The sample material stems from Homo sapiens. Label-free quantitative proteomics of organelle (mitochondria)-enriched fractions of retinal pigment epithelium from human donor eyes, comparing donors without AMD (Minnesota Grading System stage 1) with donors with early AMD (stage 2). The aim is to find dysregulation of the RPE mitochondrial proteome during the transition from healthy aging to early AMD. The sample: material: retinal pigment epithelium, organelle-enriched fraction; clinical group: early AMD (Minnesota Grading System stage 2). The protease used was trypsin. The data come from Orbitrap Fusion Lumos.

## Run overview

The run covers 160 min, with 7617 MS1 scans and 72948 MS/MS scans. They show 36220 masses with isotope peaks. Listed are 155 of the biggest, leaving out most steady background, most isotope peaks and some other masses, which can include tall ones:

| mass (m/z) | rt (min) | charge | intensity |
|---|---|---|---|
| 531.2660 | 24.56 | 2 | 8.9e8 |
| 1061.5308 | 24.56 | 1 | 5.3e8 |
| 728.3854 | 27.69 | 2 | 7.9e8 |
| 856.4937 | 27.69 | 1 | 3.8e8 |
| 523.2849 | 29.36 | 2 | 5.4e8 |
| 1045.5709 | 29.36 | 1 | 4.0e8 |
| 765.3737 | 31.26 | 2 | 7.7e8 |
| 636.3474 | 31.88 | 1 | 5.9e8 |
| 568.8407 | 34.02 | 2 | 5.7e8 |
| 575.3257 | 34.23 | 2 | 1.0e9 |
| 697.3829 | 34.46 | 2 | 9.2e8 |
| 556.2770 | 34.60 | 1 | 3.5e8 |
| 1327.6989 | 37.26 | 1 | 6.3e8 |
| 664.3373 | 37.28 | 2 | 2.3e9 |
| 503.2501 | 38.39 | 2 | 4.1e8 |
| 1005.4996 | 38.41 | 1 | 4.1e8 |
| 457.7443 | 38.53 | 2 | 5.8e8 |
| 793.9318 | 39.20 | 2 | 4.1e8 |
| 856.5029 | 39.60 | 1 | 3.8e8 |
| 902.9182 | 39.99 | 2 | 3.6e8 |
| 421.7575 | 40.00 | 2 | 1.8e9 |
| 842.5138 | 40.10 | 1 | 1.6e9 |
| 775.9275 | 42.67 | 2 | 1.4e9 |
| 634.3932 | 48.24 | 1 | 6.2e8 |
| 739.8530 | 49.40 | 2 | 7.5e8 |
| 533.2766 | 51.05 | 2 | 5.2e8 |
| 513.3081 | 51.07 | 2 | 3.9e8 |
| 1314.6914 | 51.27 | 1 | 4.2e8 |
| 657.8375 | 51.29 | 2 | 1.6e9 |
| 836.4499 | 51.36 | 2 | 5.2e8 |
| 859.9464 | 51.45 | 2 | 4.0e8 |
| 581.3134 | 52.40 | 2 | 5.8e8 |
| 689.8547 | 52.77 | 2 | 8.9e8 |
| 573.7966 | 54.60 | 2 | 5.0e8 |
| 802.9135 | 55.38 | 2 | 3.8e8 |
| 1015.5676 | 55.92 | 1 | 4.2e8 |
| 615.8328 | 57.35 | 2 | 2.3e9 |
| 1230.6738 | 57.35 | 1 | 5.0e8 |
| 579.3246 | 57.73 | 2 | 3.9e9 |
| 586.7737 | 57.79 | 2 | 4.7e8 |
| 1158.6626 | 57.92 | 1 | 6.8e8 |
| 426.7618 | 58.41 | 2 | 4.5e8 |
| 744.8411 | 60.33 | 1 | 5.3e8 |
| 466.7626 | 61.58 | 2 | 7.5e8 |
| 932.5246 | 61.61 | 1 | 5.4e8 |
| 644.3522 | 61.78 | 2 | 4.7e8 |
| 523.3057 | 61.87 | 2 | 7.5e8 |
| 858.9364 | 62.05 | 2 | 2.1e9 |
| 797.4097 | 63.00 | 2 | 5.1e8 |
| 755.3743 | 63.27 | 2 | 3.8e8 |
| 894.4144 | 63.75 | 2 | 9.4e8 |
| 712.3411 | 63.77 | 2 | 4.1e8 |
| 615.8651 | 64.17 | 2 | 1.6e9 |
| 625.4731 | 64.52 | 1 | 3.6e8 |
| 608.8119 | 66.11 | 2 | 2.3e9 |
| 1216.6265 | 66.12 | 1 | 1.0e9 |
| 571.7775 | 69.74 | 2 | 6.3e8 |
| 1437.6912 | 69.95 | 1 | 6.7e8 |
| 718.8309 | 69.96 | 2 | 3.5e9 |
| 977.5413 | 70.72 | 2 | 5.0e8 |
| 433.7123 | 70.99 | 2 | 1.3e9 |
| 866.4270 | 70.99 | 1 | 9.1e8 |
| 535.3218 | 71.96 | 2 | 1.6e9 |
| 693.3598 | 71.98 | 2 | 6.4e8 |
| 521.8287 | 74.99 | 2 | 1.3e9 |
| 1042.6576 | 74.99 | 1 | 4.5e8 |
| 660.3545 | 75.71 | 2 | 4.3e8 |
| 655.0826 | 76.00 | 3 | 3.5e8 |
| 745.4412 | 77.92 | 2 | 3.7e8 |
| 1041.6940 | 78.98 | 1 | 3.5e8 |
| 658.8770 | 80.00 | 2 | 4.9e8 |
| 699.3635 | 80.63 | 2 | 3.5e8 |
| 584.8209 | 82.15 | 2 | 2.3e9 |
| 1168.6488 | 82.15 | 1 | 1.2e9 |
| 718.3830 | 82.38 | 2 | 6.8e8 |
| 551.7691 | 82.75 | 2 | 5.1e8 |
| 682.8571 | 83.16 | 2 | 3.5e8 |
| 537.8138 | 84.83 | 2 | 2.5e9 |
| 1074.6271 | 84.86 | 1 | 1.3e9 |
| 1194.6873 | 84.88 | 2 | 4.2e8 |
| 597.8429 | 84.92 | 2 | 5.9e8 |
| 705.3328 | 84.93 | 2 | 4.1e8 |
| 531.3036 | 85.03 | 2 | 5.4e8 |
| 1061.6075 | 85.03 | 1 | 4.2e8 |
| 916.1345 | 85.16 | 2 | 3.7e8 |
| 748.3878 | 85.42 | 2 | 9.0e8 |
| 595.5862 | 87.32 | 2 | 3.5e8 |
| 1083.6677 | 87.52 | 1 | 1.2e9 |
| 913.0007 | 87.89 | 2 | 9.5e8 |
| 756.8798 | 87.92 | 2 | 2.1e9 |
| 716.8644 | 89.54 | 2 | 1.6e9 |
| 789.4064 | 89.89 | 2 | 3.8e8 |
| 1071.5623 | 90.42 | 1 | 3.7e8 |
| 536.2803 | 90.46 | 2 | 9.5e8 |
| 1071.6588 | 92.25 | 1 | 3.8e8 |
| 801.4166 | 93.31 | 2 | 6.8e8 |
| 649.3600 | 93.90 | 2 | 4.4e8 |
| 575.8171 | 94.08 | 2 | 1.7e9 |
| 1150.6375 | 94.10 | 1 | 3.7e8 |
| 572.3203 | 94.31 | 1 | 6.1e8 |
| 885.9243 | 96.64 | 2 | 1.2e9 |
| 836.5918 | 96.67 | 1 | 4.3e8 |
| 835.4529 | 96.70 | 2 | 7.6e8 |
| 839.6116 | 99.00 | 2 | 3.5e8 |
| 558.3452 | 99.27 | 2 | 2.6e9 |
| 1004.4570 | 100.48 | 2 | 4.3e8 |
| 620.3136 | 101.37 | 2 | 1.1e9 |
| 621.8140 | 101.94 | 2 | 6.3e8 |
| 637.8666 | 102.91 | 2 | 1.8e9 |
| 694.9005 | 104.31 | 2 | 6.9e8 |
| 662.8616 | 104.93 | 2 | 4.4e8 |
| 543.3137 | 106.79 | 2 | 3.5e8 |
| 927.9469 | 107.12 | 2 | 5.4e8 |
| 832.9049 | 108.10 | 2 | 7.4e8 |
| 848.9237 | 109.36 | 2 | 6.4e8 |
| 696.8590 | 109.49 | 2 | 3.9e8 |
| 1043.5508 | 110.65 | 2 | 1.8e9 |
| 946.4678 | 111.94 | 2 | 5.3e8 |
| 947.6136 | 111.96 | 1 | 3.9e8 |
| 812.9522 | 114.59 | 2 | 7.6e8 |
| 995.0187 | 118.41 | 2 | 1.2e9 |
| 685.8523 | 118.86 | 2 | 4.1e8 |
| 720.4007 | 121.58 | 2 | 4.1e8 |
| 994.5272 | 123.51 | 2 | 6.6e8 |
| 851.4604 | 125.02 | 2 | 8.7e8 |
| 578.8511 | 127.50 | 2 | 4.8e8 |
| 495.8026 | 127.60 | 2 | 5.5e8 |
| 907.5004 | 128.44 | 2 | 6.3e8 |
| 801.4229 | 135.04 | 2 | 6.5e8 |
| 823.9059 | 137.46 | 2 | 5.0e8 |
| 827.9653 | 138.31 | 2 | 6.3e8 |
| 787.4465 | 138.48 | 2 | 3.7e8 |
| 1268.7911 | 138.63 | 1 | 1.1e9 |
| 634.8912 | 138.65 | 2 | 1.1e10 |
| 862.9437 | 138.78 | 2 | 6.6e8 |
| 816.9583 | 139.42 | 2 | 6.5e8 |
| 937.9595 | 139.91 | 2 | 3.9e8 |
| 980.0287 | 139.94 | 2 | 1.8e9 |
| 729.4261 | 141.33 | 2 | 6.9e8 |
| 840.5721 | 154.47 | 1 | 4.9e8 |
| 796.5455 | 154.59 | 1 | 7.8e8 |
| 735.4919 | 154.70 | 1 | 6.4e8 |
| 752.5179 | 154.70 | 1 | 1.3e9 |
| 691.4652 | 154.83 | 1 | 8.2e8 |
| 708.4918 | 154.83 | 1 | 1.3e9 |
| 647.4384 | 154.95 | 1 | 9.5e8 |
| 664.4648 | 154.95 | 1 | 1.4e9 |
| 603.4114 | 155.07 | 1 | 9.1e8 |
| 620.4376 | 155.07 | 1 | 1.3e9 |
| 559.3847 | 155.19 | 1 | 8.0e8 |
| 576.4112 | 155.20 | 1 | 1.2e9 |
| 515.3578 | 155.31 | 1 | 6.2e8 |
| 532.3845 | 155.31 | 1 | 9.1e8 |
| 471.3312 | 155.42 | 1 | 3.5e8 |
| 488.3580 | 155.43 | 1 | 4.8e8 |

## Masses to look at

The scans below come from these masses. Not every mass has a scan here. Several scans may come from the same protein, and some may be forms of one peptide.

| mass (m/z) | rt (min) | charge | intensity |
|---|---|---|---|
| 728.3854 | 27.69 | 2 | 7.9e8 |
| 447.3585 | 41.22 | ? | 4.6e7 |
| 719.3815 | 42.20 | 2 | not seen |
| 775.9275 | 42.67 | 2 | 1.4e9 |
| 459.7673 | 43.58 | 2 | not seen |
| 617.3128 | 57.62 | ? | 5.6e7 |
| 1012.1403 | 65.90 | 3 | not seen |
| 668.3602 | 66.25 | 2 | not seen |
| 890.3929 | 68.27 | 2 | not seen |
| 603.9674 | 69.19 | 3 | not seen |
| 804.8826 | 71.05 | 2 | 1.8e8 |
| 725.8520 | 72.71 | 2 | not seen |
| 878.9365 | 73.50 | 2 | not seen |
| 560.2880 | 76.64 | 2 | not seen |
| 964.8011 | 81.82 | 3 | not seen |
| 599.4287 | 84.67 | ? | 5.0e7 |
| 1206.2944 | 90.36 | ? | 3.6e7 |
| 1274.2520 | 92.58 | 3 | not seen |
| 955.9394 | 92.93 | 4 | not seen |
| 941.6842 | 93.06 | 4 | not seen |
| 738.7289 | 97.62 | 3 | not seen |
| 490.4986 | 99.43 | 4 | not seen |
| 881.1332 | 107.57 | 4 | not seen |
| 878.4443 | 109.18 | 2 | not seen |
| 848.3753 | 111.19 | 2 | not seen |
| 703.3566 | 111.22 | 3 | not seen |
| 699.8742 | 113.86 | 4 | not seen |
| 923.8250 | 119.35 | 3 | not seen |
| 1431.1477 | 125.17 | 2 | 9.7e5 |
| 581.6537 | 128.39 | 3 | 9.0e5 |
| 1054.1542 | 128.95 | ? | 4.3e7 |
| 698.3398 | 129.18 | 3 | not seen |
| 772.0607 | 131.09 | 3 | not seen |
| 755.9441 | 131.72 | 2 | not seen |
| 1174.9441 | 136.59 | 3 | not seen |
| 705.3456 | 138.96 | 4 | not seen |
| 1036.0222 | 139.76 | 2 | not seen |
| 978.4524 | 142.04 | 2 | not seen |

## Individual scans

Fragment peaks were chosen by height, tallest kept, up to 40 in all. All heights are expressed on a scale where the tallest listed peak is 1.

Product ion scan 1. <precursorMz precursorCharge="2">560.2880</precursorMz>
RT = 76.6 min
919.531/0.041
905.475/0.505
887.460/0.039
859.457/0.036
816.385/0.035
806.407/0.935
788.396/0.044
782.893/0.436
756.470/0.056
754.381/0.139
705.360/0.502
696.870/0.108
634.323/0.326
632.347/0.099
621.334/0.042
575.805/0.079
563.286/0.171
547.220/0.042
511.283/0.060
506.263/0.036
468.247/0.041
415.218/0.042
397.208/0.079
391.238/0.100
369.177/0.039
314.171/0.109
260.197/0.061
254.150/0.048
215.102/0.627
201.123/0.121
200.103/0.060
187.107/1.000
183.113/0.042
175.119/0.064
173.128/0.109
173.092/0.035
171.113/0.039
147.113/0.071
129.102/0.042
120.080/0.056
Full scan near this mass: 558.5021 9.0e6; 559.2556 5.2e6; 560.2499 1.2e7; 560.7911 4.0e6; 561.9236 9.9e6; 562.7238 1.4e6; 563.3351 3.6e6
Matches:
  DVVTAAGDMLK [99%]
Fragment annotation: y1 = 147.113, y2 = 260.197, y3 = 391.238, y4 = 506.263, y5 = 563.286, y6 = 634.323, y7 = 705.360, y8 = 806.407, y9 = 905.475, b2 = 215.102, b3 = 314.171, b4 = 415.218, y1-H2O = 129.102, y8-H2O = 788.396, y9-H2O = 887.460, b4-H2O = 397.208, b5-H2O = 468.247, a2 = 187.107, int(TA) = 173.092, int(VT-CO) = 173.128, int(VT-H2O) = 183.113, int(AAG) = 200.103, int(VT) = 201.123

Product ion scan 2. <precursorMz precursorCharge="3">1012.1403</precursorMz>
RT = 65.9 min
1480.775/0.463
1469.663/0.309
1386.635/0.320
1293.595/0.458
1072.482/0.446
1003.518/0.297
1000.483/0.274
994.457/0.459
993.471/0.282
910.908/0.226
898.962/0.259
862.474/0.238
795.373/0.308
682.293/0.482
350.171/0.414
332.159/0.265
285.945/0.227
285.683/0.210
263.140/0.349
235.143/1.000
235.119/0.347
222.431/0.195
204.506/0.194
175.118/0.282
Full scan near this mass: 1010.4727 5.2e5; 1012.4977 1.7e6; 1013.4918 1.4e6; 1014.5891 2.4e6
Matches:
  YVSVNGATAHPHIENDGTVYNIGNC(+57.02)FGK [90%]
Fragment annotation: y6 = 682.293, y7 = 795.373, y9 = 1072.482, y24(2+) = 1293.595, y26(2+) = 1386.635, b2 = 263.140, b3 = 350.171, b10 = 1000.483, b3-H2O = 332.159, a2 = 235.143, int(HP) = 235.119

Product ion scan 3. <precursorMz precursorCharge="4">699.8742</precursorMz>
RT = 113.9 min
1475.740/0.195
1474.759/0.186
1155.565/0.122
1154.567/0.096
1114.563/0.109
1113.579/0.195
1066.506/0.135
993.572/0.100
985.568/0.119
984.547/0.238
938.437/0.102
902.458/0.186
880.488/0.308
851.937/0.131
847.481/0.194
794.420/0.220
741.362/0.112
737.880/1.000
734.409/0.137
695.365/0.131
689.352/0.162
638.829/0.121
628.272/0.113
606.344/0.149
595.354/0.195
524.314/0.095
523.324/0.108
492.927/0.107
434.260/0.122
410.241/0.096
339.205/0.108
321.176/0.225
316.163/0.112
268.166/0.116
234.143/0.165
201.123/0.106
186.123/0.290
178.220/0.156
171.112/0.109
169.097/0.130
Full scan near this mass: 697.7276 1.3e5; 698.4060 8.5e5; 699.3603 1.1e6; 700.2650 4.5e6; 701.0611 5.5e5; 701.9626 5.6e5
Matches:
  GKPAVAALGDLTDLPTYEHIQTALSSK [99%]
Fragment annotation: y2 = 234.143, y3 = 321.176, y4 = 434.260, y6 = 606.344, y7 = 734.409, y8 = 847.481, y9 = 984.547, y10 = 1113.579, y11(2+) = 638.829, y12(2+) = 689.352, y13 = 1474.759, y13(2+) = 737.880, y14(2+) = 794.420, y15(2+) = 851.937, y16(2+) = 902.458, b2 = 186.123, b6 = 524.314, b7 = 595.354, b10 = 880.488, b11 = 993.572, b2-NH3 = 169.097, precursor-H2O(4+) = 695.365, int(AV) = 171.112, int(LS) = 201.123, int(PAV) = 268.166, int(PAVAA) = 410.241, int(PAVAAL) = 523.324, int(PTYEH) = 628.272

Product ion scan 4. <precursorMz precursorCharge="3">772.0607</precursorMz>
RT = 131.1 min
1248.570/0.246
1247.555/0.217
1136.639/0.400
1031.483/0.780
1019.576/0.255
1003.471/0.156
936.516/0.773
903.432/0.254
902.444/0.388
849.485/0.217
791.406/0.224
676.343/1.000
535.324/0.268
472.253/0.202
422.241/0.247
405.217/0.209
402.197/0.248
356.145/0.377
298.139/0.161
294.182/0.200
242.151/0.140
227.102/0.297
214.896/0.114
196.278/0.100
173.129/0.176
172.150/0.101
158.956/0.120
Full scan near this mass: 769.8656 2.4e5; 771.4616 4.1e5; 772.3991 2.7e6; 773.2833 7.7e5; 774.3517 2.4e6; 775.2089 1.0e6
Matches:
  SRLDGFPEEFSISSNIIQFK [99%]
Fragment annotation: y2 = 294.182, y3 = 422.241, y4 = 535.324, y7 = 849.485, y8 = 936.516, y10 = 1136.639, b4 = 472.253, b6 = 676.343, b8 = 902.444, b9 = 1031.483, y3-NH3 = 405.217, int(PE) = 227.102, int(IQ) = 242.151, int(PEE) = 356.145, int(ISSN) = 402.197

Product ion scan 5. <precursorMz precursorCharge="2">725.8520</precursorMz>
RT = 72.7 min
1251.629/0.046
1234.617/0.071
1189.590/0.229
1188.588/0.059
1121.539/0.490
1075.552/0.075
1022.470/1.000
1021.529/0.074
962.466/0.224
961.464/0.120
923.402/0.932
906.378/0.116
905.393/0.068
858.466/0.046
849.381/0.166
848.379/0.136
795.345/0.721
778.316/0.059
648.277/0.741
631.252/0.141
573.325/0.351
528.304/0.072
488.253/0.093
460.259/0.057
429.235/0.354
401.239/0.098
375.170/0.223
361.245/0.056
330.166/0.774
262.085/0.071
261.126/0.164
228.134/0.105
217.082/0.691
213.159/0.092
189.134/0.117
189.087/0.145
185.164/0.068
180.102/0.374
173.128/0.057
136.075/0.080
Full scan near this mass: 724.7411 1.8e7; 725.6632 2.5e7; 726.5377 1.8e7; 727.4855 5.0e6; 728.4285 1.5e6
Matches:
  SEIVVQFPC(+57.02)SDR(+14.02) [75%]
  SEIVVQFPC(+57.02)SD(+14.02)R [10%]
Fragment annotation (best match): y1 = 189.134, y5 = 648.277, y6 = 795.345, y7 = 923.402, y8 = 1022.470, y9 = 1121.539, y10 = 1234.617, b2 = 217.082, b3 = 330.166, b4 = 429.235, b5 = 528.304, y5-NH3 = 631.252, y6-NH3 = 778.316, y7-H2O = 905.393, y7-NH3 = 906.378, a2 = 189.087, a4 = 401.239, int(IV-CO) = 185.164, int(IV) = 213.159, int(VQ) = 228.134

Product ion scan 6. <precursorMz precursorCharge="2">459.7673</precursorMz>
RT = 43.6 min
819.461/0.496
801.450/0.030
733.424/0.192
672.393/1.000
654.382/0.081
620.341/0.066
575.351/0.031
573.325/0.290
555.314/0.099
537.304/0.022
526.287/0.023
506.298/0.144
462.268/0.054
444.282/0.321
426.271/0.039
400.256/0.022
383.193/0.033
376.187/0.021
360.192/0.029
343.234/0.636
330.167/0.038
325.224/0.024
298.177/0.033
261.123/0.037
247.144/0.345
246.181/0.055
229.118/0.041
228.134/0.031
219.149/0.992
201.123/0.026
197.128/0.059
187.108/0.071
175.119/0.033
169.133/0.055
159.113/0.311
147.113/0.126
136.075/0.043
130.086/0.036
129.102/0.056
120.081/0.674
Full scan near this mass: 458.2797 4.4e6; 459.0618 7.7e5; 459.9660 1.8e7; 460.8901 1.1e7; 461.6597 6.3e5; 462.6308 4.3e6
Matches:
  VFVETPVK [99%]
Fragment annotation: y1 = 147.113, y2 = 246.181, y3 = 343.234, y4 = 444.282, y5 = 573.325, y6 = 672.393, y7 = 819.461, b2 = 247.144, y1-H2O = 129.102, y1-NH3 = 130.086, y3-H2O = 325.224, y4-H2O = 426.271, y5-H2O = 555.314, y6-H2O = 654.382, y7-H2O = 801.450, a2 = 219.149, int(PV-CO) = 169.133, int(PV) = 197.128, int(VE-CO) = 201.123, int(VE) = 229.118, int(TPV) = 298.177, int(VET) = 330.167, int(FVE) = 376.187, immonium F = 120.081

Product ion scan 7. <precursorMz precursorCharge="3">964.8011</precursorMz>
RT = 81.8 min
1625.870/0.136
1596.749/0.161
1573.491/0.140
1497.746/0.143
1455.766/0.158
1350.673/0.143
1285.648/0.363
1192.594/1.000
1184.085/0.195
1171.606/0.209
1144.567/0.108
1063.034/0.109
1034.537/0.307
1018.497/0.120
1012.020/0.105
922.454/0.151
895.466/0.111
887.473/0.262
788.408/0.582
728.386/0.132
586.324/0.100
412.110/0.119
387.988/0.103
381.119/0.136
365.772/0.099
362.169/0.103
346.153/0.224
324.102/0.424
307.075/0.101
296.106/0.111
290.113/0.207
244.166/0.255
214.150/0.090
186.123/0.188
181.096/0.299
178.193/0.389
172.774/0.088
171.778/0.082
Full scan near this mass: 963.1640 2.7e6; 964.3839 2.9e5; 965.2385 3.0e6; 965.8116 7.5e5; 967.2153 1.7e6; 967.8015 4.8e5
Matches:
  YC(+57.02)GKPYTYAYGLGLNHFVPDRLC(+57.02)K [90%]
Fragment annotation: y6 = 788.408, y7 = 887.473, y8 = 1034.537, y9 = 1171.606, y10 = 1285.648, y12 = 1455.766, y12(2+) = 728.386, y14 = 1625.870, y17(2+) = 1012.020, y20(2+) = 1192.594, b2 = 324.102, b3 = 381.119, y2-NH3 = 290.113, y20-NH3(2+) = 1184.085, a2 = 296.106, int(GK) = 186.123, int(C(+57.02)GK) = 346.153, int(PYT) = 362.169

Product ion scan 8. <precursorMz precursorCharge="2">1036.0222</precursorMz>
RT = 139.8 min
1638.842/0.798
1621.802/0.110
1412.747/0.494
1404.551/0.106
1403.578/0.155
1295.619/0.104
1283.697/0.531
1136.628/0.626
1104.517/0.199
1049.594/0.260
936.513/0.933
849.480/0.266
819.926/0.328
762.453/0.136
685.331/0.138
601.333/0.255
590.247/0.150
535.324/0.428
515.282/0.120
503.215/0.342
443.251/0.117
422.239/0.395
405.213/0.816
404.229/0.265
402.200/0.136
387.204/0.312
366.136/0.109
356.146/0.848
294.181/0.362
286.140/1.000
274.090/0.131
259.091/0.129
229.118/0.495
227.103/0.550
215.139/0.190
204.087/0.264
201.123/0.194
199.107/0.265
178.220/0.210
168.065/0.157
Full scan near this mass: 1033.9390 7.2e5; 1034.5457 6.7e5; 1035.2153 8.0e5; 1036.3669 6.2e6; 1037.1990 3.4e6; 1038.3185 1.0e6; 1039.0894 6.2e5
Against scan 4, the neutral mass is about 243.13 Da lighter. Recurring here: scan 4's y2, y3, y4, y7, y8 and y10. Shifted by that mass: scan 4's b4 to 229.118 (b2 here).
Matches:
  LDGFPEEFSISSNIIQFK [99%]
Fragment annotation: y2 = 294.181, y3 = 422.239, y4 = 535.324, y6 = 762.453, y7 = 849.480, y8 = 936.513, y9 = 1049.594, y10 = 1136.628, y11 = 1283.697, y12 = 1412.747, y14 = 1638.842, y14(2+) = 819.926, b2 = 229.118, b3 = 286.140, y3-H2O = 404.229, y3-NH3 = 405.213, y14-NH3 = 1621.802, a2 = 201.123, int(PE-CO) = 199.107, int(PE) = 227.103, int(EE) = 259.091, int(PEE) = 356.146, int(ISSN) = 402.200, int(FPEE) = 503.215, int(PEEFS) = 590.247

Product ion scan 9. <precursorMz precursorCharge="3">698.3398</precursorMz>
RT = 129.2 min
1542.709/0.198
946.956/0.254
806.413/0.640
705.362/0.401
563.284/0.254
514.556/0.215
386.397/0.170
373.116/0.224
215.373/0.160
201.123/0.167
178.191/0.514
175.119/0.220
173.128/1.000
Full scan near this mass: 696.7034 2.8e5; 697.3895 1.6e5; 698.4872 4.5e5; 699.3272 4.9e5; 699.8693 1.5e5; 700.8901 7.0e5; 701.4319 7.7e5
Against scan 1, the neutral mass is about 973.44 Da heavier. Shared peaks include scan 1's y5, y7 and y8.
Matches:
  SLPC(+57.02)DIC(+57.02)KDVVTAAGDMLK [60%]
  anything else [40%]
Fragment annotation: y5 = 563.284, y7 = 705.362, y8 = 806.413, y17(2+) = 946.956, b2 = 201.123, a2 = 173.128, int(PC(+57.02)D) = 373.116

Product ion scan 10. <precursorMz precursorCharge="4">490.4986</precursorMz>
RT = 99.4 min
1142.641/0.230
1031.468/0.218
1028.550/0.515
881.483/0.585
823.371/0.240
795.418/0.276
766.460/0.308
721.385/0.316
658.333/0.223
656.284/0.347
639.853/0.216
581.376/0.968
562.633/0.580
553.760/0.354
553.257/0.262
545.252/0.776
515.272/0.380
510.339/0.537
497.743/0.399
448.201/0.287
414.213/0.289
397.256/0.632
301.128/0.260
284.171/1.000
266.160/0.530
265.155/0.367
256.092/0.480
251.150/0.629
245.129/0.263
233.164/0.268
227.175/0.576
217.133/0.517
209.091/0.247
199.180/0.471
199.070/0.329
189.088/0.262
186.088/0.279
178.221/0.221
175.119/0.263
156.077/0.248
Matches:
  GSEPFYHLFDGQALLHK [99%]
Fragment annotation: y2 = 284.171, y3 = 397.256, y4 = 510.339, y5 = 581.376, y7 = 766.460, y8 = 881.483, y9 = 1028.550, y11(2+) = 639.853, y12(2+) = 721.385, y14(3+) = 562.633, y2-H2O = 266.160, b3-H2O = 256.092, int(YHL) = 414.213, int(FYH) = 448.201, int(PFYH) = 545.252, int(PFYHL) = 658.333

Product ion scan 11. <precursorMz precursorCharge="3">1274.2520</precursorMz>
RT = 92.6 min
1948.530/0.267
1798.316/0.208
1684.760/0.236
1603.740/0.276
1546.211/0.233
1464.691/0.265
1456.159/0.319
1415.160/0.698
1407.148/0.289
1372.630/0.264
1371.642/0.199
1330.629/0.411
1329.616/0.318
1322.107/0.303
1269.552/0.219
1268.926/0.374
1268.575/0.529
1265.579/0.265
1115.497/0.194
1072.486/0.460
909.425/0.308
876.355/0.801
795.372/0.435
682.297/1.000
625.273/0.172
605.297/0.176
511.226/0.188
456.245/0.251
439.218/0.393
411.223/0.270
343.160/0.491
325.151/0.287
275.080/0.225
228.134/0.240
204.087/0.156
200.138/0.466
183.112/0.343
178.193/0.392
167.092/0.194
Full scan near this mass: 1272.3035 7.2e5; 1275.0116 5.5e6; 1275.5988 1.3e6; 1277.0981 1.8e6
Matches:
  QVDLC(+57.02)NYVSVNGATAHPH(+57.02)IENDGTVYNIGNC(+57.02)FGK [15%]
  QVDLC(+57.02)NYVSVNGATAH(+57.02)PHIENDGTVYNIGNC(+57.02)FGK [15%]
  anything else [70%]
Fragment annotation (best match): y4 = 511.226, y5 = 625.273, y6 = 682.297, y7 = 795.372, y8 = 909.425, y9 = 1072.486, y12 = 1329.616, y24(2+) = 1322.107, y25(2+) = 1371.642, y26(2+) = 1415.160, y27(2+) = 1464.691, y28(2+) = 1546.211, b2 = 228.134, b3 = 343.160, b4 = 456.245, y27-NH3(2+) = 1456.159, b3-H2O = 325.151, b4-NH3 = 439.218, b7-NH3 = 876.355, a2 = 200.138, precursor-NH3(3+) = 1268.575, int(C(+57.02)N) = 275.080, y12 13C = 1330.629

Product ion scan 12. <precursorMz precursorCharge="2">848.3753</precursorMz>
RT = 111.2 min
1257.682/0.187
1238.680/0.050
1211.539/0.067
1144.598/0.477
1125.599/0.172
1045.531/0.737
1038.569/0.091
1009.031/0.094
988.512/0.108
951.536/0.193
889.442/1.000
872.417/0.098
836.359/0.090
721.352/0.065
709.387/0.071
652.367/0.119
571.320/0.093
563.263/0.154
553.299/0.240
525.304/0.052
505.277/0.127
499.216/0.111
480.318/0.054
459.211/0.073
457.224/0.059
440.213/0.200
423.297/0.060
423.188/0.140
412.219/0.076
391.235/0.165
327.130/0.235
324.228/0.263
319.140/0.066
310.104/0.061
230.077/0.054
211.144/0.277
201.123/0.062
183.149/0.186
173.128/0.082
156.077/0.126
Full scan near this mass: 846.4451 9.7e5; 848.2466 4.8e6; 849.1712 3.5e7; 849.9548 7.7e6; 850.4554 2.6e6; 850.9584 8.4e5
Matches:
  C(+57.02)GPGLFEVGSEPFYH [90%]
Fragment annotation: y1 = 156.077, y2 = 319.140, y4 = 563.263, y7 = 836.359, y10 = 1211.539, y8-H2O(2+) = 459.211

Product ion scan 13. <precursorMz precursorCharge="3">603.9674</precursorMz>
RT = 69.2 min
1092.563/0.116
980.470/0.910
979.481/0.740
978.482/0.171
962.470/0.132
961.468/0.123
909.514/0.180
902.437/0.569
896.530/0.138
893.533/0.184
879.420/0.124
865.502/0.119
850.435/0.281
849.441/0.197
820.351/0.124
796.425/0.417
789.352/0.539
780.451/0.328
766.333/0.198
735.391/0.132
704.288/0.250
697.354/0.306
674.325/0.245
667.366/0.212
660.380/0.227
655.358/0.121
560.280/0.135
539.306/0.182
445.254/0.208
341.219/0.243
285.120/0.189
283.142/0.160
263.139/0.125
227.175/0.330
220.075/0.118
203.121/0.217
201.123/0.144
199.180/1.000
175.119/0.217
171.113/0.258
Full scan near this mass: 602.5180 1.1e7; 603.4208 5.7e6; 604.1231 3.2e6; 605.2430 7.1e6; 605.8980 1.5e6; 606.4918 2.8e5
Matches:
  C(+57.02)SQDPESLLLQHNLR [90%]
Fragment annotation: y1 = 175.119, y4 = 539.306, y5 = 667.366, y6 = 780.451, y7 = 893.533, y11(2+) = 660.380, a2 = 220.075

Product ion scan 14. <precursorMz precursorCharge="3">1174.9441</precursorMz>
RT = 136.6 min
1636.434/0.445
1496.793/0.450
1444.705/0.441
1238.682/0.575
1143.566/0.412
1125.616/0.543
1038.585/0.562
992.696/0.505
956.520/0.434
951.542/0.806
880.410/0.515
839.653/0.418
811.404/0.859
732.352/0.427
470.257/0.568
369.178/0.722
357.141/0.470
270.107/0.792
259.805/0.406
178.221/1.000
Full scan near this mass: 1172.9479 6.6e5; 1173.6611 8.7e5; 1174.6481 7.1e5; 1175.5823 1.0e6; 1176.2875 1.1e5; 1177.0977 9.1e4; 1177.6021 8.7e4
Matches:
  (+42.01)-SIQVEHPAGGYKKLFETVEELSSPLTAHVTGR [60%]
  anything else [40%]
Fragment annotation: y9 = 951.542, y10 = 1038.585, y11 = 1125.616, y12 = 1238.682, y14 = 1496.793, b4 = 470.257

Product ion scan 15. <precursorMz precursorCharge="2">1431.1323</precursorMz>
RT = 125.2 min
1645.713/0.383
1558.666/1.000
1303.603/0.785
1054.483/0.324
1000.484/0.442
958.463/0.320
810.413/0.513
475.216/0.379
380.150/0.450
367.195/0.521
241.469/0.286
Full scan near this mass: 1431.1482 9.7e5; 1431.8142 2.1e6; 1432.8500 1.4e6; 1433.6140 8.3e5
Matches:
  DYTIWLAHSTDPEDYEDGC(+57.02)ILGYK [90%]
Fragment annotation: y3 = 367.195, y7 = 810.413, y9 = 1054.483, y13 = 1558.666, b8 = 1000.484, b11 = 1303.603, b4-H2O = 475.216

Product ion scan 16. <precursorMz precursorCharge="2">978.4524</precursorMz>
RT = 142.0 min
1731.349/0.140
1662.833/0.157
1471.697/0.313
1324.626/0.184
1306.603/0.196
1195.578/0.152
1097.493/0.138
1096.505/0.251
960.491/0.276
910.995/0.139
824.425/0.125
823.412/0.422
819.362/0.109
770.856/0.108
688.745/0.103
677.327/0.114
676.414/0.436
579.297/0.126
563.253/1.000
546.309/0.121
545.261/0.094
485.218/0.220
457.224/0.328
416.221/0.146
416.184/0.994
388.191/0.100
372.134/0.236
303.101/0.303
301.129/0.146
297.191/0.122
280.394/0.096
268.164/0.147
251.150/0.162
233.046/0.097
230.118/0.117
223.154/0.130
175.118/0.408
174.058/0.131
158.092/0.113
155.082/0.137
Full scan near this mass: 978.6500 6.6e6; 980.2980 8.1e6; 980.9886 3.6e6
Compared with scan 12, this peptide measures about 260.15 Da heavier. Moved by the same mass: that scan's y1 to 416.221 (y3 here), y2 to 579.297 (y4 here), y4 to 823.412 (y6 here), y7 to 1096.505 (y9 here), y10 to 1471.697 (y12 here).
Matches:
  C(+57.02)GPGLFEVGSEPFYHLF [99%]
Fragment annotation: y3 = 416.221, y4 = 579.297, y6 = 823.412, y9 = 1096.505, y10 = 1195.578, y11 = 1324.626, y12 = 1471.697, b4 = 372.134, b5 = 485.218, y11-H2O = 1306.603, a5 = 457.224, int(PGL) = 268.164

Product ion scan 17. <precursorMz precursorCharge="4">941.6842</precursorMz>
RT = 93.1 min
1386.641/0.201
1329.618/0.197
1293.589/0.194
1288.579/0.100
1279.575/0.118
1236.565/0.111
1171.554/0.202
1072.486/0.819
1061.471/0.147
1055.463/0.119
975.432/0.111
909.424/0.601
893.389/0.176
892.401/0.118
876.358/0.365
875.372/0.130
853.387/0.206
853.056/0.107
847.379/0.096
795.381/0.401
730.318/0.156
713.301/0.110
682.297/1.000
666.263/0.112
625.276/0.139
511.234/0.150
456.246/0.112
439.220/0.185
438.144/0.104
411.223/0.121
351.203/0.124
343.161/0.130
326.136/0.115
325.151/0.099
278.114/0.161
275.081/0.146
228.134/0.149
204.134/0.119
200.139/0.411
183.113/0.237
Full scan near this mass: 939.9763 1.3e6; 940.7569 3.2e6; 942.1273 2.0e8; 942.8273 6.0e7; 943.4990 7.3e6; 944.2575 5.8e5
Compared with scan 2, the neutral mass is about 729.31 Da heavier. Shared peaks include that scan's y6, y7, y9, y24(2+) and y26(2+).
Matches:
  QVDLC(+57.02)NYVSVNGATAHPHIENDGTVYNIGNC(+57.02)FGK [99%]
Fragment annotation: y2 = 204.134, y3 = 351.203, y4 = 511.234, y5 = 625.276, y6 = 682.297, y7 = 795.381, y8 = 909.424, y9 = 1072.486, y10 = 1171.554, y12 = 1329.618, y23(2+) = 1236.565, y24(2+) = 1293.589, y26(2+) = 1386.641, b2 = 228.134, b3 = 343.161, b4 = 456.246, b6 = 730.318, b7 = 893.389, y8-NH3 = 892.401, y9-NH3 = 1055.463, b3-H2O = 325.151, b3-NH3 = 326.136, b4-NH3 = 439.220, b7-H2O = 875.372, b7-NH3 = 876.358, b8-NH3 = 975.432, b9-H2O = 1061.471, b24-NH3(2+) = 1288.579, a2 = 200.139, int(C(+57.02)N) = 275.081, int(NY) = 278.114, int(C(+57.02)NY) = 438.144

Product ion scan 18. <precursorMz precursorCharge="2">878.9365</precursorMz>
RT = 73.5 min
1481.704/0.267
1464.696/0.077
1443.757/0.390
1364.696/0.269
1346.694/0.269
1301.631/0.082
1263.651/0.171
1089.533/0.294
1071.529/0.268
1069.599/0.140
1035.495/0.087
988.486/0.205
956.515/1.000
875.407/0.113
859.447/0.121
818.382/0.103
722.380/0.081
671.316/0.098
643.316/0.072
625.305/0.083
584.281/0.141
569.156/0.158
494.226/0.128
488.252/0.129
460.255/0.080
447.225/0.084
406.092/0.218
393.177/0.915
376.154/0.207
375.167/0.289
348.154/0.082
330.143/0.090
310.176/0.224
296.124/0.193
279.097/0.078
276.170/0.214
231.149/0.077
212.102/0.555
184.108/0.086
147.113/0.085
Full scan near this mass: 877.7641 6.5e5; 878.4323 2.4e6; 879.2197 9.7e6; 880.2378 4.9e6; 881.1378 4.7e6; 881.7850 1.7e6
Matches:
  FKPSYVHSFGLTPNY [99%]
Fragment annotation: y2 = 296.124, y3 = 393.177, y4 = 494.226, y9 = 1035.495, y13 = 1481.704, b2 = 276.170, b4 = 460.255, b6 = 722.380, b7 = 859.447, b11 = 1263.651, b12 = 1364.696, y2-NH3 = 279.097, y3-H2O = 375.167, y3-NH3 = 376.154, b12-H2O = 1346.694, int(PN-CO) = 184.108, int(PN) = 212.102, int(PSY-H2O) = 330.143, int(PSY) = 348.154, int(PSYV) = 447.225, int(PSYVH) = 584.281, int(PSYVHS) = 671.316

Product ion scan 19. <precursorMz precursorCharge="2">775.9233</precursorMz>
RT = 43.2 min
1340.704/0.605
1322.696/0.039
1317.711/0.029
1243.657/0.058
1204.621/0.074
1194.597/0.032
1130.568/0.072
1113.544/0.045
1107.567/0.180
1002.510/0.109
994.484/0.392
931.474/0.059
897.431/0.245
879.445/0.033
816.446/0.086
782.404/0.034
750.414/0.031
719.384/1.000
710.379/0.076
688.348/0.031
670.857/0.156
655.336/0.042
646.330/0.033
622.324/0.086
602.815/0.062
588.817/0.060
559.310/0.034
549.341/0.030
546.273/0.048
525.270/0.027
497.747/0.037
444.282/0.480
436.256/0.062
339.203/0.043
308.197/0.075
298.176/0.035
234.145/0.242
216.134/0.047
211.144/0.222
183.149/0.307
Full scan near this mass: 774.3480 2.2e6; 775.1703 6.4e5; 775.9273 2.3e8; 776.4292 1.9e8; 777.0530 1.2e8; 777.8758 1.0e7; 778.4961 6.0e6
Matches:
  IPPLQADKEDPISK [99%]
Fragment annotation: y2 = 234.145, y4 = 444.282, y5 = 559.310, y6 = 688.348, y7 = 816.446, y8 = 931.474, y9 = 1002.510, y10 = 1130.568, y11 = 1243.657, y11(2+) = 622.324, y12 = 1340.704, y12(2+) = 670.857, y13(2+) = 719.384, b2 = 211.144, b3 = 308.197, b5 = 549.341, b10 = 1107.567, b11 = 1204.621, b11(2+) = 602.815, b12 = 1317.711, y2-H2O = 216.134, y10-NH3 = 1113.544, y12-H2O = 1322.696, y13-H2O(2+) = 710.379, a2 = 183.149, int(PIS) = 298.176, int(PLQ) = 339.203, int(PPLQ) = 436.256, int(PLQAD) = 525.270

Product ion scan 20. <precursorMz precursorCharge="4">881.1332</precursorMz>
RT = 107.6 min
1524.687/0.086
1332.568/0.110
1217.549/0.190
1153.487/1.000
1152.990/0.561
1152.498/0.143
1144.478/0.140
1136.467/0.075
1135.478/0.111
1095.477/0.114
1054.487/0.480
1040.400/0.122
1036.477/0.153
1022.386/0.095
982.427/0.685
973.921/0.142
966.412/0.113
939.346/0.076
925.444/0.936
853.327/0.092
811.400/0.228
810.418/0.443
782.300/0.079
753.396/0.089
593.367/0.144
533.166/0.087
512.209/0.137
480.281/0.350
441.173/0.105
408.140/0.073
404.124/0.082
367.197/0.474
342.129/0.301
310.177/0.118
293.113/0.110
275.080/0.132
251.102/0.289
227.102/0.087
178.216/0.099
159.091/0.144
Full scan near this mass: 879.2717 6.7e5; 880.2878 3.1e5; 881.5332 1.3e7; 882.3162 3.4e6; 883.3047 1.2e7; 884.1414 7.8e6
Compared with scan 15, this peptide measures about 660.25 Da heavier. Recurring here: that scan's y3, y7 and y9.
Matches:
  NC(+57.02)EEKDYTIWLAHSTDPEDYEDGC(+57.02)ILGYK [99%]
Fragment annotation: y2 = 310.177, y3 = 367.197, y4 = 480.281, y5 = 593.367, y6 = 753.396, y7 = 810.418, y8 = 925.444, y9 = 1054.487, y10 = 1217.549, y11 = 1332.568, b2 = 275.080, b3 = 404.124, b4 = 533.166, b7 = 939.346, b8 = 1040.400, b9 = 1153.487, b16(2+) = 982.427, b18(2+) = 1095.477, b19(2+) = 1152.990, y9-H2O = 1036.477, b8-H2O = 1022.386, b9-H2O = 1135.478, b9-NH3 = 1136.467, b16-NH3(2+) = 973.921, b19-NH3(2+) = 1144.478, int(PE) = 227.102, int(YE) = 293.113, int(DPE) = 342.129, int(EDY) = 408.140, int(HSTD) = 441.173, immonium W = 159.091

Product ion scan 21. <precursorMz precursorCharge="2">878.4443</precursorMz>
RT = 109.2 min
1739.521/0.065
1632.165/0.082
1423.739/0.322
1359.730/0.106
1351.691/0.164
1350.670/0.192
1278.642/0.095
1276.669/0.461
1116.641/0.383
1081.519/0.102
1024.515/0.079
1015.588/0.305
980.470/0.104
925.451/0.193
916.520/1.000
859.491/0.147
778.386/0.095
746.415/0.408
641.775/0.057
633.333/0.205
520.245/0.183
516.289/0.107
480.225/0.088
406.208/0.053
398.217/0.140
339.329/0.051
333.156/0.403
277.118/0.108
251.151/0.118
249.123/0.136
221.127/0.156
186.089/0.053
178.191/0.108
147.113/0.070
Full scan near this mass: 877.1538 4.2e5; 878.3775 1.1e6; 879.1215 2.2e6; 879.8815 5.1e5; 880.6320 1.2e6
Matches:
  FGQFC(+57.02)TVGILINSGSR [99%]
Fragment annotation: y4 = 406.208, y5 = 520.245, y6 = 633.333, y7 = 746.415, y8 = 859.491, y9 = 916.520, y10 = 1015.588, y11 = 1116.641, y12 = 1276.669, y13 = 1423.739, b3 = 333.156, b4 = 480.225, b12 = 1350.670, int(GQ) = 186.089

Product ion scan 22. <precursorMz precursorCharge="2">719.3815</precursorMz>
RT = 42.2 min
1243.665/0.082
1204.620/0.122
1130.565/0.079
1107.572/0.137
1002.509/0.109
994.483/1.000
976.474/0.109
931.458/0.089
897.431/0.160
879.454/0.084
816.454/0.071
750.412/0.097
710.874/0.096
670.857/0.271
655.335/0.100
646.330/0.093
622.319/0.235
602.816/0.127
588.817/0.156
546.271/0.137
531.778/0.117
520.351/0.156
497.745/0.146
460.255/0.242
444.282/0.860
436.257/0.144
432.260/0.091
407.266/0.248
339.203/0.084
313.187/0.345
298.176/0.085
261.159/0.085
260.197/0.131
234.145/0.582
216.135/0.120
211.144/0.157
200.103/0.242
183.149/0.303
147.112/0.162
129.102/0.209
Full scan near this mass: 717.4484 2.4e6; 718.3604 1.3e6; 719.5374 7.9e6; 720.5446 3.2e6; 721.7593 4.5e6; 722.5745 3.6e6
Compared with scan 19, this peptide measures about 113.08 Da lighter. Recurring here: that scan's y2, y4, y7, y9, y10, y11 and y12(2+). Shifted by that mass, divided by the ion's charge: that scan's b5 to 436.257 (b4 here), b10 to 994.483 (b9 here), b11(2+) to 546.271 (b10(2+) here), b12 to 1204.620 (b11 here).
Matches:
  PPLQADKEDPISK [99%]
Fragment annotation: y1 = 147.112, y2 = 234.145, y4 = 444.282, y7 = 816.454, y9 = 1002.509, y10 = 1130.565, y11 = 1243.665, y12(2+) = 670.857, b4 = 436.257, b6 = 622.319, b7 = 750.412, b8 = 879.454, b9 = 994.483, b9(2+) = 497.745, b10(2+) = 546.271, b11 = 1204.620, b11(2+) = 602.816, b12(2+) = 646.330, y1-H2O = 129.102, y2-H2O = 216.135, b9-H2O = 976.474, precursor-NH3(2+) = 710.874, int(PL-CO) = 183.149, int(QA) = 200.103, int(PL) = 211.144, int(PIS) = 298.176, int(LQA) = 313.187, int(PLQ) = 339.203

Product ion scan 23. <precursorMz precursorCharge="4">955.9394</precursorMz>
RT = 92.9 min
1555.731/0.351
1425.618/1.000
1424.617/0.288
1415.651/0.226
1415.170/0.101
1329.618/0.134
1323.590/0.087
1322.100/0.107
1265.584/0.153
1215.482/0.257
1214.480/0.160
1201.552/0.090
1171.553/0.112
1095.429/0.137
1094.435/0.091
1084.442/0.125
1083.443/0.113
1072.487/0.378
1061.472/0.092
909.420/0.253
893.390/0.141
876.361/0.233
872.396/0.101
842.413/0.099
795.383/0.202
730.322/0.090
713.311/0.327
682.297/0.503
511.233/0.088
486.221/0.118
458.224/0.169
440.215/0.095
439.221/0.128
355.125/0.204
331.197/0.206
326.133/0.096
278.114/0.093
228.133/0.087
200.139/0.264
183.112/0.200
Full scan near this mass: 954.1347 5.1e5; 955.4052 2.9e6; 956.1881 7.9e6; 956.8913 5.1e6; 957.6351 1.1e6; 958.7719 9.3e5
Matches:
  QVDLC(+57.02)NYVSVNGATAH(+57.02)PHIENDGTVYNIGNC(+57.02)FGK [15%]
  QVDLC(+57.02)NYVSVNGATAHPH(+57.02)IENDGTVYNIGNC(+57.02)FGK [15%]
  anything else [70%]
Fragment annotation (best match): y4 = 511.233, y6 = 682.297, y7 = 795.383, y8 = 909.420, y9 = 1072.487, y10 = 1171.553, y12 = 1329.618, y24(2+) = 1322.100, y26(2+) = 1415.170, b2 = 228.133, b6 = 730.322, b7 = 893.390, b3-NH3 = 326.133, b4-NH3 = 439.221, b7-NH3 = 876.361, b9-H2O = 1061.472, a2 = 200.139

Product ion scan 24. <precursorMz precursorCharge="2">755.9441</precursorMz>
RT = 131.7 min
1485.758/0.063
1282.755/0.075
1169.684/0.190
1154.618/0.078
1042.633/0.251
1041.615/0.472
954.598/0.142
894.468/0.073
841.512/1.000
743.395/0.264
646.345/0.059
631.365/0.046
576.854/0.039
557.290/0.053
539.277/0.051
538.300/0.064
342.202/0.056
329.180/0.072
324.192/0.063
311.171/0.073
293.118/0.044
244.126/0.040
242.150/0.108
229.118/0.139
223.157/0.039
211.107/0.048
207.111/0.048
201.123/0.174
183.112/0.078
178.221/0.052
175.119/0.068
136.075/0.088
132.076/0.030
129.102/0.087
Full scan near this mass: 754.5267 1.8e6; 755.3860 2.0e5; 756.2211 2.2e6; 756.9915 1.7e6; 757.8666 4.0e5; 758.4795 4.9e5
Matches:
  EVLQSLPLTEIIR [99%]
Fragment annotation: y1 = 175.119, y5 = 631.365, y7 = 841.512, y8 = 954.598, y9 = 1041.615, y10 = 1169.684, y11 = 1282.755, b2 = 229.118, b3 = 342.202, b5 = 557.290, b2-H2O = 211.107, b3-H2O = 324.192, b5-H2O = 539.277, a2 = 201.123, int(LQ) = 242.150, int(LQS-H2O) = 311.171, int(LQS) = 329.180
Looks chimeric with: GVSFYEVPPHLFAVADTVYR, 3+, precursor 756.39. Ions: b3 = 244.126, y4 = 538.300, y8 = 894.468, y10 = 1154.618

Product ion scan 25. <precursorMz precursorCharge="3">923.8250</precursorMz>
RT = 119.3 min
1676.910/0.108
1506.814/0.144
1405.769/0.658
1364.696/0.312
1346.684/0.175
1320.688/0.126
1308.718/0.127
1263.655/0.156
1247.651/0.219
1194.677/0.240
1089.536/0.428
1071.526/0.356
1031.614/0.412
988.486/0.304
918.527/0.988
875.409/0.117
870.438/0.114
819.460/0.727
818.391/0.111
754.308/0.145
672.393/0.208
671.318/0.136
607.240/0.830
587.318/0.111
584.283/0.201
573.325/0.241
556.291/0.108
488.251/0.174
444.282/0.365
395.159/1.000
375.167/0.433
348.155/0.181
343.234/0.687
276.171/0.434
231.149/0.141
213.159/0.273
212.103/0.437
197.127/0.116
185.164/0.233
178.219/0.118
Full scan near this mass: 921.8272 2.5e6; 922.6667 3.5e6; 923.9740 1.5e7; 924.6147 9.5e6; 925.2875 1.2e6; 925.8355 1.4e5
Compared with scan 18, this peptide measures about 1012.59 Da heavier. Recurring here: scan 18's b2, b11 and b12. Moved by the same mass: scan 18's y2 to 1308.718 (y11 here), y3 to 1405.769 (y12 here), y4 to 1506.814 (y13 here).
Matches:
  FKPSYVHSFGLTPNYIVFVETPVK [99%]
Fragment annotation: y3 = 343.234, y4 = 444.282, y5 = 573.325, y6 = 672.393, y7 = 819.460, y8 = 918.527, y9 = 1031.614, y10 = 1194.677, y11 = 1308.718, y12 = 1405.769, y13 = 1506.814, y15 = 1676.910, y22(2+) = 1247.651, b2 = 276.171, b11 = 1263.655, b12 = 1364.696, y5-NH3 = 556.291, b12-H2O = 1346.684, int(IV-CO) = 185.164, int(PV) = 197.127, int(PN) = 212.103, int(IV) = 213.159, int(PSY) = 348.155, int(PNY) = 375.167, int(PNYI) = 488.251, int(PSYVH) = 584.283, int(PNYIV) = 587.318, int(PSYVHS) = 671.318

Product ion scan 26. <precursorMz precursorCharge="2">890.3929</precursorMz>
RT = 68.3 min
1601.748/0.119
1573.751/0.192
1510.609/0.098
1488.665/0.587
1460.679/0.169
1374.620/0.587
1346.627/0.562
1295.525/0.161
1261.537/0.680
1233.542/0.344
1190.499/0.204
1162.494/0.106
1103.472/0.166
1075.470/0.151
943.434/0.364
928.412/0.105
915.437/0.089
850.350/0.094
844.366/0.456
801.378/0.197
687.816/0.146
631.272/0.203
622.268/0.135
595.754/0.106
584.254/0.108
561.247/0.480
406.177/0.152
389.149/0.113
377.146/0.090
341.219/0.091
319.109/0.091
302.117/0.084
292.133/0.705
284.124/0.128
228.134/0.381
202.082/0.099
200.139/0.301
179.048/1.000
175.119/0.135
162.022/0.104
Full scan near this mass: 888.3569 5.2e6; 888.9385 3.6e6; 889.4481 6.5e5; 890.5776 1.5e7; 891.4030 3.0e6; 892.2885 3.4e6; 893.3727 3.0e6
Matches:
  GEMSRPGEVC(+57.02)SALNLC(+57.02) [99%]
Fragment annotation: y1 = 179.048, y2 = 292.133, y3 = 406.177, b5 = 561.247, b8 = 844.366, b9 = 943.434, b10 = 1103.472, b11 = 1190.499, b11(2+) = 595.754, b12 = 1261.537, b12(2+) = 631.272, b13 = 1374.620, b13(2+) = 687.816, b14 = 1488.665, b15 = 1601.748, b15(2+) = 801.378, y3-NH3 = 389.149, b12-H2O(2+) = 622.268, a9 = 915.437, a10 = 1075.470, a12 = 1233.542, a13 = 1346.627, a15 = 1573.751, int(LN-CO) = 200.139, int(LN) = 228.134, int(PGE) = 284.124, int(C(+57.02)SA) = 319.109, int(LNL) = 341.219

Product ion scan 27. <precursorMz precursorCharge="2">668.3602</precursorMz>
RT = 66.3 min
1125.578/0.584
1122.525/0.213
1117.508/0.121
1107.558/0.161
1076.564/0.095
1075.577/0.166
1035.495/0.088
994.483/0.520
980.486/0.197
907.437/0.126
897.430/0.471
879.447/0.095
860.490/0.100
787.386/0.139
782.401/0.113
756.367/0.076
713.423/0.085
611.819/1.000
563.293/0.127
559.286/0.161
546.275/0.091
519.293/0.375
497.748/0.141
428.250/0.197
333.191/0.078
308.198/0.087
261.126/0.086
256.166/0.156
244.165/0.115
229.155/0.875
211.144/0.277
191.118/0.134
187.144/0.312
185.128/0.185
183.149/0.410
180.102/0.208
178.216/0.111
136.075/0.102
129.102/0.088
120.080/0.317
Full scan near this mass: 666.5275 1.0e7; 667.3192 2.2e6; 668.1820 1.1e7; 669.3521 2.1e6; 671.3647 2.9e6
Compared with scan 19, the neutral mass is about 215.13 Da lighter. The peaks in common include scan 19's b2, b3 and b10. Moved by the same mass, divided by the ion's charge: that scan's y4 to 229.155 (y2 here), y9 to 787.386 (y7 here), y12 to 1125.578 (y10 here), y12(2+) to 563.293 (y10(2+) here), y13(2+) to 611.819 (y11(2+) here).
Matches:
  IPPLQADKEDPI [80%]
  anything else [20%]
Fragment annotation: y2 = 229.155, y7 = 787.386, y10 = 1125.578, y10(2+) = 563.293, y11(2+) = 611.819, b2 = 211.144, b3 = 308.198, b10 = 1107.558, y8-H2O = 897.430, a2 = 183.149

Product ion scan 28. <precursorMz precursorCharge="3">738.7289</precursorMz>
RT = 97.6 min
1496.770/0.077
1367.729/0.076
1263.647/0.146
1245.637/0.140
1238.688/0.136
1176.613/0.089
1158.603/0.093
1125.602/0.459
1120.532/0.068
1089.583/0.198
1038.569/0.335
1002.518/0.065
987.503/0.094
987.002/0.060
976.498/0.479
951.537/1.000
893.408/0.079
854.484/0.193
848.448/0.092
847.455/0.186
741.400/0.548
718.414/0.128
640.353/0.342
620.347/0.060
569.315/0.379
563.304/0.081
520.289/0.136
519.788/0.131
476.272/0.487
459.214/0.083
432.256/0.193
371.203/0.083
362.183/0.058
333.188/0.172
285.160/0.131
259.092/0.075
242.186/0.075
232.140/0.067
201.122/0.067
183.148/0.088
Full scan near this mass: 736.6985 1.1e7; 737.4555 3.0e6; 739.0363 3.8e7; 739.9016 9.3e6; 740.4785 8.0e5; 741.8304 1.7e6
Matches:
  KLFETVEELSSPLTAHVTGR [99%]
Fragment annotation: y2 = 232.140, y3 = 333.188, y4 = 432.256, y5 = 569.315, y5(2+) = 285.160, y6 = 640.353, y7 = 741.400, y7(2+) = 371.203, y8 = 854.484, y9 = 951.537, y9(2+) = 476.272, y10 = 1038.569, y10(2+) = 519.788, y11 = 1125.602, y11(2+) = 563.304, y12 = 1238.688, y13 = 1367.729, y14 = 1496.770, y18(2+) = 987.002, b2 = 242.186, b6 = 718.414, b7 = 847.455, b8 = 976.498, b9 = 1089.583, b10 = 1176.613, b11 = 1263.647, b10-H2O = 1158.603, b11-H2O = 1245.637, int(TV) = 201.122, int(EE) = 259.092, int(PLTAH) = 520.289, y18(2+) 13C = 987.503

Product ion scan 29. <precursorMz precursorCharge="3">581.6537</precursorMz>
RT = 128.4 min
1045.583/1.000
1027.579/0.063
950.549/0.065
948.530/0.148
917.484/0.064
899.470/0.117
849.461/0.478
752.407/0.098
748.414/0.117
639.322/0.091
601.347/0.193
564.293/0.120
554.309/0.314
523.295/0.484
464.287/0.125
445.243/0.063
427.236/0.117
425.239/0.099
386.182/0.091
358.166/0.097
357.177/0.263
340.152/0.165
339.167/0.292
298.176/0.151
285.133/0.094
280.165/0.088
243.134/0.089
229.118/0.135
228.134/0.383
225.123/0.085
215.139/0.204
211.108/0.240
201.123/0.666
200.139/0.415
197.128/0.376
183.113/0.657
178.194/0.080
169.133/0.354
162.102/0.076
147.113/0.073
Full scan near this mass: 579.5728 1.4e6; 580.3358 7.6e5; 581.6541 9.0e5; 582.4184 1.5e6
Matches:
  EVEINIPVTFHGLFK [99%]
Fragment annotation: y1 = 147.113, y4 = 464.287, y5 = 601.347, y6 = 748.414, y7 = 849.461, y7(2+) = 425.239, y8 = 948.530, y9 = 1045.583, y9(2+) = 523.295, b2 = 229.118, y9-H2O = 1027.579, b2-H2O = 211.108, b3-H2O = 340.152, a2 = 201.123, int(PV-CO) = 169.133, int(PV) = 197.128, int(IN-CO) = 200.139, int(EI-CO) = 215.139, int(EI-H2O) = 225.123, int(IN) = 228.134, int(EI) = 243.134, int(PVT-H2O) = 280.165, int(FH) = 285.133, int(PVT) = 298.176, int(EIN-H2O) = 339.167, int(EIN) = 357.177, int(TFH) = 386.182, int(PVTF) = 445.243, int(PVTFHG) = 639.322

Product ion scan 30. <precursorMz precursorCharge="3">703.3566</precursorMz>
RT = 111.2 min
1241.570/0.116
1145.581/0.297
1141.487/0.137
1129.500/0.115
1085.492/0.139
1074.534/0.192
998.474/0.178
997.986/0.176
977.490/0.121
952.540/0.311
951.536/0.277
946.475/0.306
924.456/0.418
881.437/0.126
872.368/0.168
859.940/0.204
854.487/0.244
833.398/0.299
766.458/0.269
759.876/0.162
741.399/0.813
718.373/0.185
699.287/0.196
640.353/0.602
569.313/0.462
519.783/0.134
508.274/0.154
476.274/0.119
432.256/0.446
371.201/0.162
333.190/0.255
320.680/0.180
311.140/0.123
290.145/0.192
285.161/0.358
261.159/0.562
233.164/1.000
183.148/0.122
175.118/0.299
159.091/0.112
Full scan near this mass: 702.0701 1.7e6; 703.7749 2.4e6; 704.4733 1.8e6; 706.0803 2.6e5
Relative to scan 28, this peptide measures about 106.12 Da lighter. Shared peaks include that scan's y5(2+), y6, y7, y7(2+), y8, y9, y9(2+) and y10(2+).
Matches:
  LFETVEELSSPLTAHVTGR with a sodium ion in place of a proton (+21.982 Da); the site is not settled [90%]
Fragment annotation: y1 = 175.118, y3 = 333.190, y4 = 432.256, y5 = 569.313, y5(2+) = 285.161, y6 = 640.353, y6(2+) = 320.680, y7 = 741.399, y7(2+) = 371.201, y8 = 854.487, y9 = 951.536, y9(2+) = 476.274, y10(2+) = 519.783, y14(2+) = 759.876, y16(2+) = 859.940, y17(2+) = 924.456, y18(2+) = 997.986, b2 = 261.159, a2 = 233.164, y9 13C = 952.540

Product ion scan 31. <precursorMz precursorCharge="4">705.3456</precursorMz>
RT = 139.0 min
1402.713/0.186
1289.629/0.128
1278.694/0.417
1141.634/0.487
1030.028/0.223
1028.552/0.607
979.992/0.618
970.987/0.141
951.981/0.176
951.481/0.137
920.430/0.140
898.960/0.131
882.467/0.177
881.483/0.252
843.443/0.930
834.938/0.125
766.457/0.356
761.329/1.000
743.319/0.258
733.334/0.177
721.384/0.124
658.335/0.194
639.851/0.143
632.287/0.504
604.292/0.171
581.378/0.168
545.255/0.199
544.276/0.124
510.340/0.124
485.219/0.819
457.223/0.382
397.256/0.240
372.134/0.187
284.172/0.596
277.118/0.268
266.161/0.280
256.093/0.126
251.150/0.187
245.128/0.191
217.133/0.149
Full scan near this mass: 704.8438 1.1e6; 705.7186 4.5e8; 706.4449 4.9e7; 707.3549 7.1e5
Compared with scan 10, the neutral mass is about 859.39 Da heavier. Shared peaks include that scan's y3, y4, y5, y7, y8, y9, y11(2+) and y12(2+).
Matches:
  C(+57.02)GPGLFEVGSEPFYHLFDGQALLHK [99%]
Fragment annotation: y2 = 284.172, y3 = 397.256, y4 = 510.340, y5 = 581.378, y7 = 766.457, y8 = 881.483, y9 = 1028.552, y10 = 1141.634, y11 = 1278.694, y11(2+) = 639.851, y12(2+) = 721.384, y14(2+) = 843.443, y16(2+) = 951.481, y17(2+) = 979.992, b4 = 372.134, b5 = 485.219, b6 = 632.287, b7 = 761.329, y2-H2O = 266.161, y14-NH3(2+) = 834.938, y15-H2O(2+) = 898.960, y17-H2O(2+) = 970.987, b7-H2O = 743.319, a5 = 457.223, a6 = 604.292, a7 = 733.334, int(PF-CO) = 217.133, int(PF) = 245.128, int(HL) = 251.150, int(FE) = 277.118, int(PGLFE) = 544.276, int(PFYH) = 545.255, int(PFYHL) = 658.335, y16(2+) 13C = 951.981

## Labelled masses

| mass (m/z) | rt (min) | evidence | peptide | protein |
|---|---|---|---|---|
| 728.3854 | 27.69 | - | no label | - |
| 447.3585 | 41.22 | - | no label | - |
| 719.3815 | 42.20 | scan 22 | PPLQADKEDPISK | RPE65 |
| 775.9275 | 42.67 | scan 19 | IPPLQADKEDPISK | RPE65 |
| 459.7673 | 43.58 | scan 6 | VFVETPVK | RPE65 |
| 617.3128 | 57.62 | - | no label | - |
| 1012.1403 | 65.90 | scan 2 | YVSVNGATAHPHIENDGTVYNIGNC(+57.02)FGK | RPE65 |
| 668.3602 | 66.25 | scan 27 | IPPLQADKEDPI (uncertain) | RPE65, if the peptide is right |
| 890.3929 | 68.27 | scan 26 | GEMSRPGEVC(+57.02)SALNLC(+57.02) | PSAP |
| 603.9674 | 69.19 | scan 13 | C(+57.02)SQDPESLLLQHNLR | STAT2 |
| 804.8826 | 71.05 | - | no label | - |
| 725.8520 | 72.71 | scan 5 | SEIVVQFPC(+57.02)SDR(+14.02) (site uncertain) | RPE65 |
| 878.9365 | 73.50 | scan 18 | FKPSYVHSFGLTPNY | RPE65 |
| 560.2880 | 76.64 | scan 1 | DVVTAAGDMLK | PSAP |
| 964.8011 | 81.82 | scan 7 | YC(+57.02)GKPYTYAYGLGLNHFVPDRLC(+57.02)K | RPE65 |
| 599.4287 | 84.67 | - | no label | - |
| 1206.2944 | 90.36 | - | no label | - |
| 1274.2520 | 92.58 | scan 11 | QVDLC(+57.02)NYVSVNGATAHPH(+57.02)IENDGTVYNIGNC(+57.02)FGK (only a guess) | RPE65, if the peptide is right |
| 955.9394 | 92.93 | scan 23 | QVDLC(+57.02)NYVSVNGATAH(+57.02)PHIENDGTVYNIGNC(+57.02)FGK (only a guess) | RPE65, if the peptide is right |
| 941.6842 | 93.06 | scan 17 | QVDLC(+57.02)NYVSVNGATAHPHIENDGTVYNIGNC(+57.02)FGK | RPE65 |
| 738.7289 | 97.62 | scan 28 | KLFETVEELSSPLTAHVTGR | RPE65 |
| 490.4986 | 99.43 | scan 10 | GSEPFYHLFDGQALLHK | RPE65 |
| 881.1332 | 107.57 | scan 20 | NC(+57.02)EEKDYTIWLAHSTDPEDYEDGC(+57.02)ILGYK | SORT1 |
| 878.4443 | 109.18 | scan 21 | FGQFC(+57.02)TVGILINSGSR | PMPCA |
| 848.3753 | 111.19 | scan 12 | C(+57.02)GPGLFEVGSEPFYH | RPE65 |
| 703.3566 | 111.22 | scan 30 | LFETVEELSSPLTAHVTGR with a sodium ion in place of a proton (+21.982 Da) (unlocalised) | RPE65 |
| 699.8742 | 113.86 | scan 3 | GKPAVAALGDLTDLPTYEHIQTALSSK | PMPCA |
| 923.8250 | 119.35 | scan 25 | FKPSYVHSFGLTPNYIVFVETPVK | RPE65 |
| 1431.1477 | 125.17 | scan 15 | DYTIWLAHSTDPEDYEDGC(+57.02)ILGYK | SORT1 |
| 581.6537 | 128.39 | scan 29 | EVEINIPVTFHGLFK | RPE65 |
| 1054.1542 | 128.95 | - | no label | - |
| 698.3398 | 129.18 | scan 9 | SLPC(+57.02)DIC(+57.02)KDVVTAAGDMLK (uncertain) | PSAP, if the peptide is right |
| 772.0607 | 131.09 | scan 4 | SRLDGFPEEFSISSNIIQFK | KCTD4 |
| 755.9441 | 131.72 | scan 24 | EVLQSLPLTEIIR | STAT2 |
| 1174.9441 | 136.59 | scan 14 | (+42.01)-SIQVEHPAGGYKKLFETVEELSSPLTAHVTGR (uncertain) | RPE65, if the peptide is right |
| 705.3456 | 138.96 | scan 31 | C(+57.02)GPGLFEVGSEPFYHLFDGQALLHK | RPE65 |
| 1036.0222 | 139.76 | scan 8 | LDGFPEEFSISSNIIQFK | KCTD4 |
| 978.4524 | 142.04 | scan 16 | C(+57.02)GPGLFEVGSEPFYHLF | RPE65 |

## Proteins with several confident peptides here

- Scans 1 and 26: 2 peptides of Prosaposin (PSAP, P07602). These scans cover residues 68-78 and 123-138 of its 524 residues. Scan 9 may belong here too.
- Scans 2, 5, 6, 7, 10, 12, 16, 17, 18, 19, 22, 25, 28, 29, 30 and 31: 16 peptides of Retinoid isomerohydrolase (RPE65, Q16518). These scans cover residues 14-33, 45-69, 165-198, 209-258, 426-449 and 517-531 of its 533 residues. Scans 11, 14, 23 and 27 may belong here too.
- Scans 3 and 21: 2 peptides of Mitochondrial-processing peptidase subunit alpha (PMPCA, Q10713). These scans cover residues 84-99 and 487-513 of its 525 residues.
- Scans 4 and 8: 2 peptides of BTB/POZ domain-containing protein KCTD4 (KCTD4, Q8WVF5). These scans cover residues 178-197 of its 259 residues.
- Scans 13 and 24: 2 peptides of Signal transducer and activator of transcription 2 (STAT2, P52630). These scans cover residues 74-88 and 634-646 of its 851 residues.
- Scans 15 and 20: 2 peptides of Sortilin (SORT1, Q99523). These scans cover residues 611-639 of its 831 residues.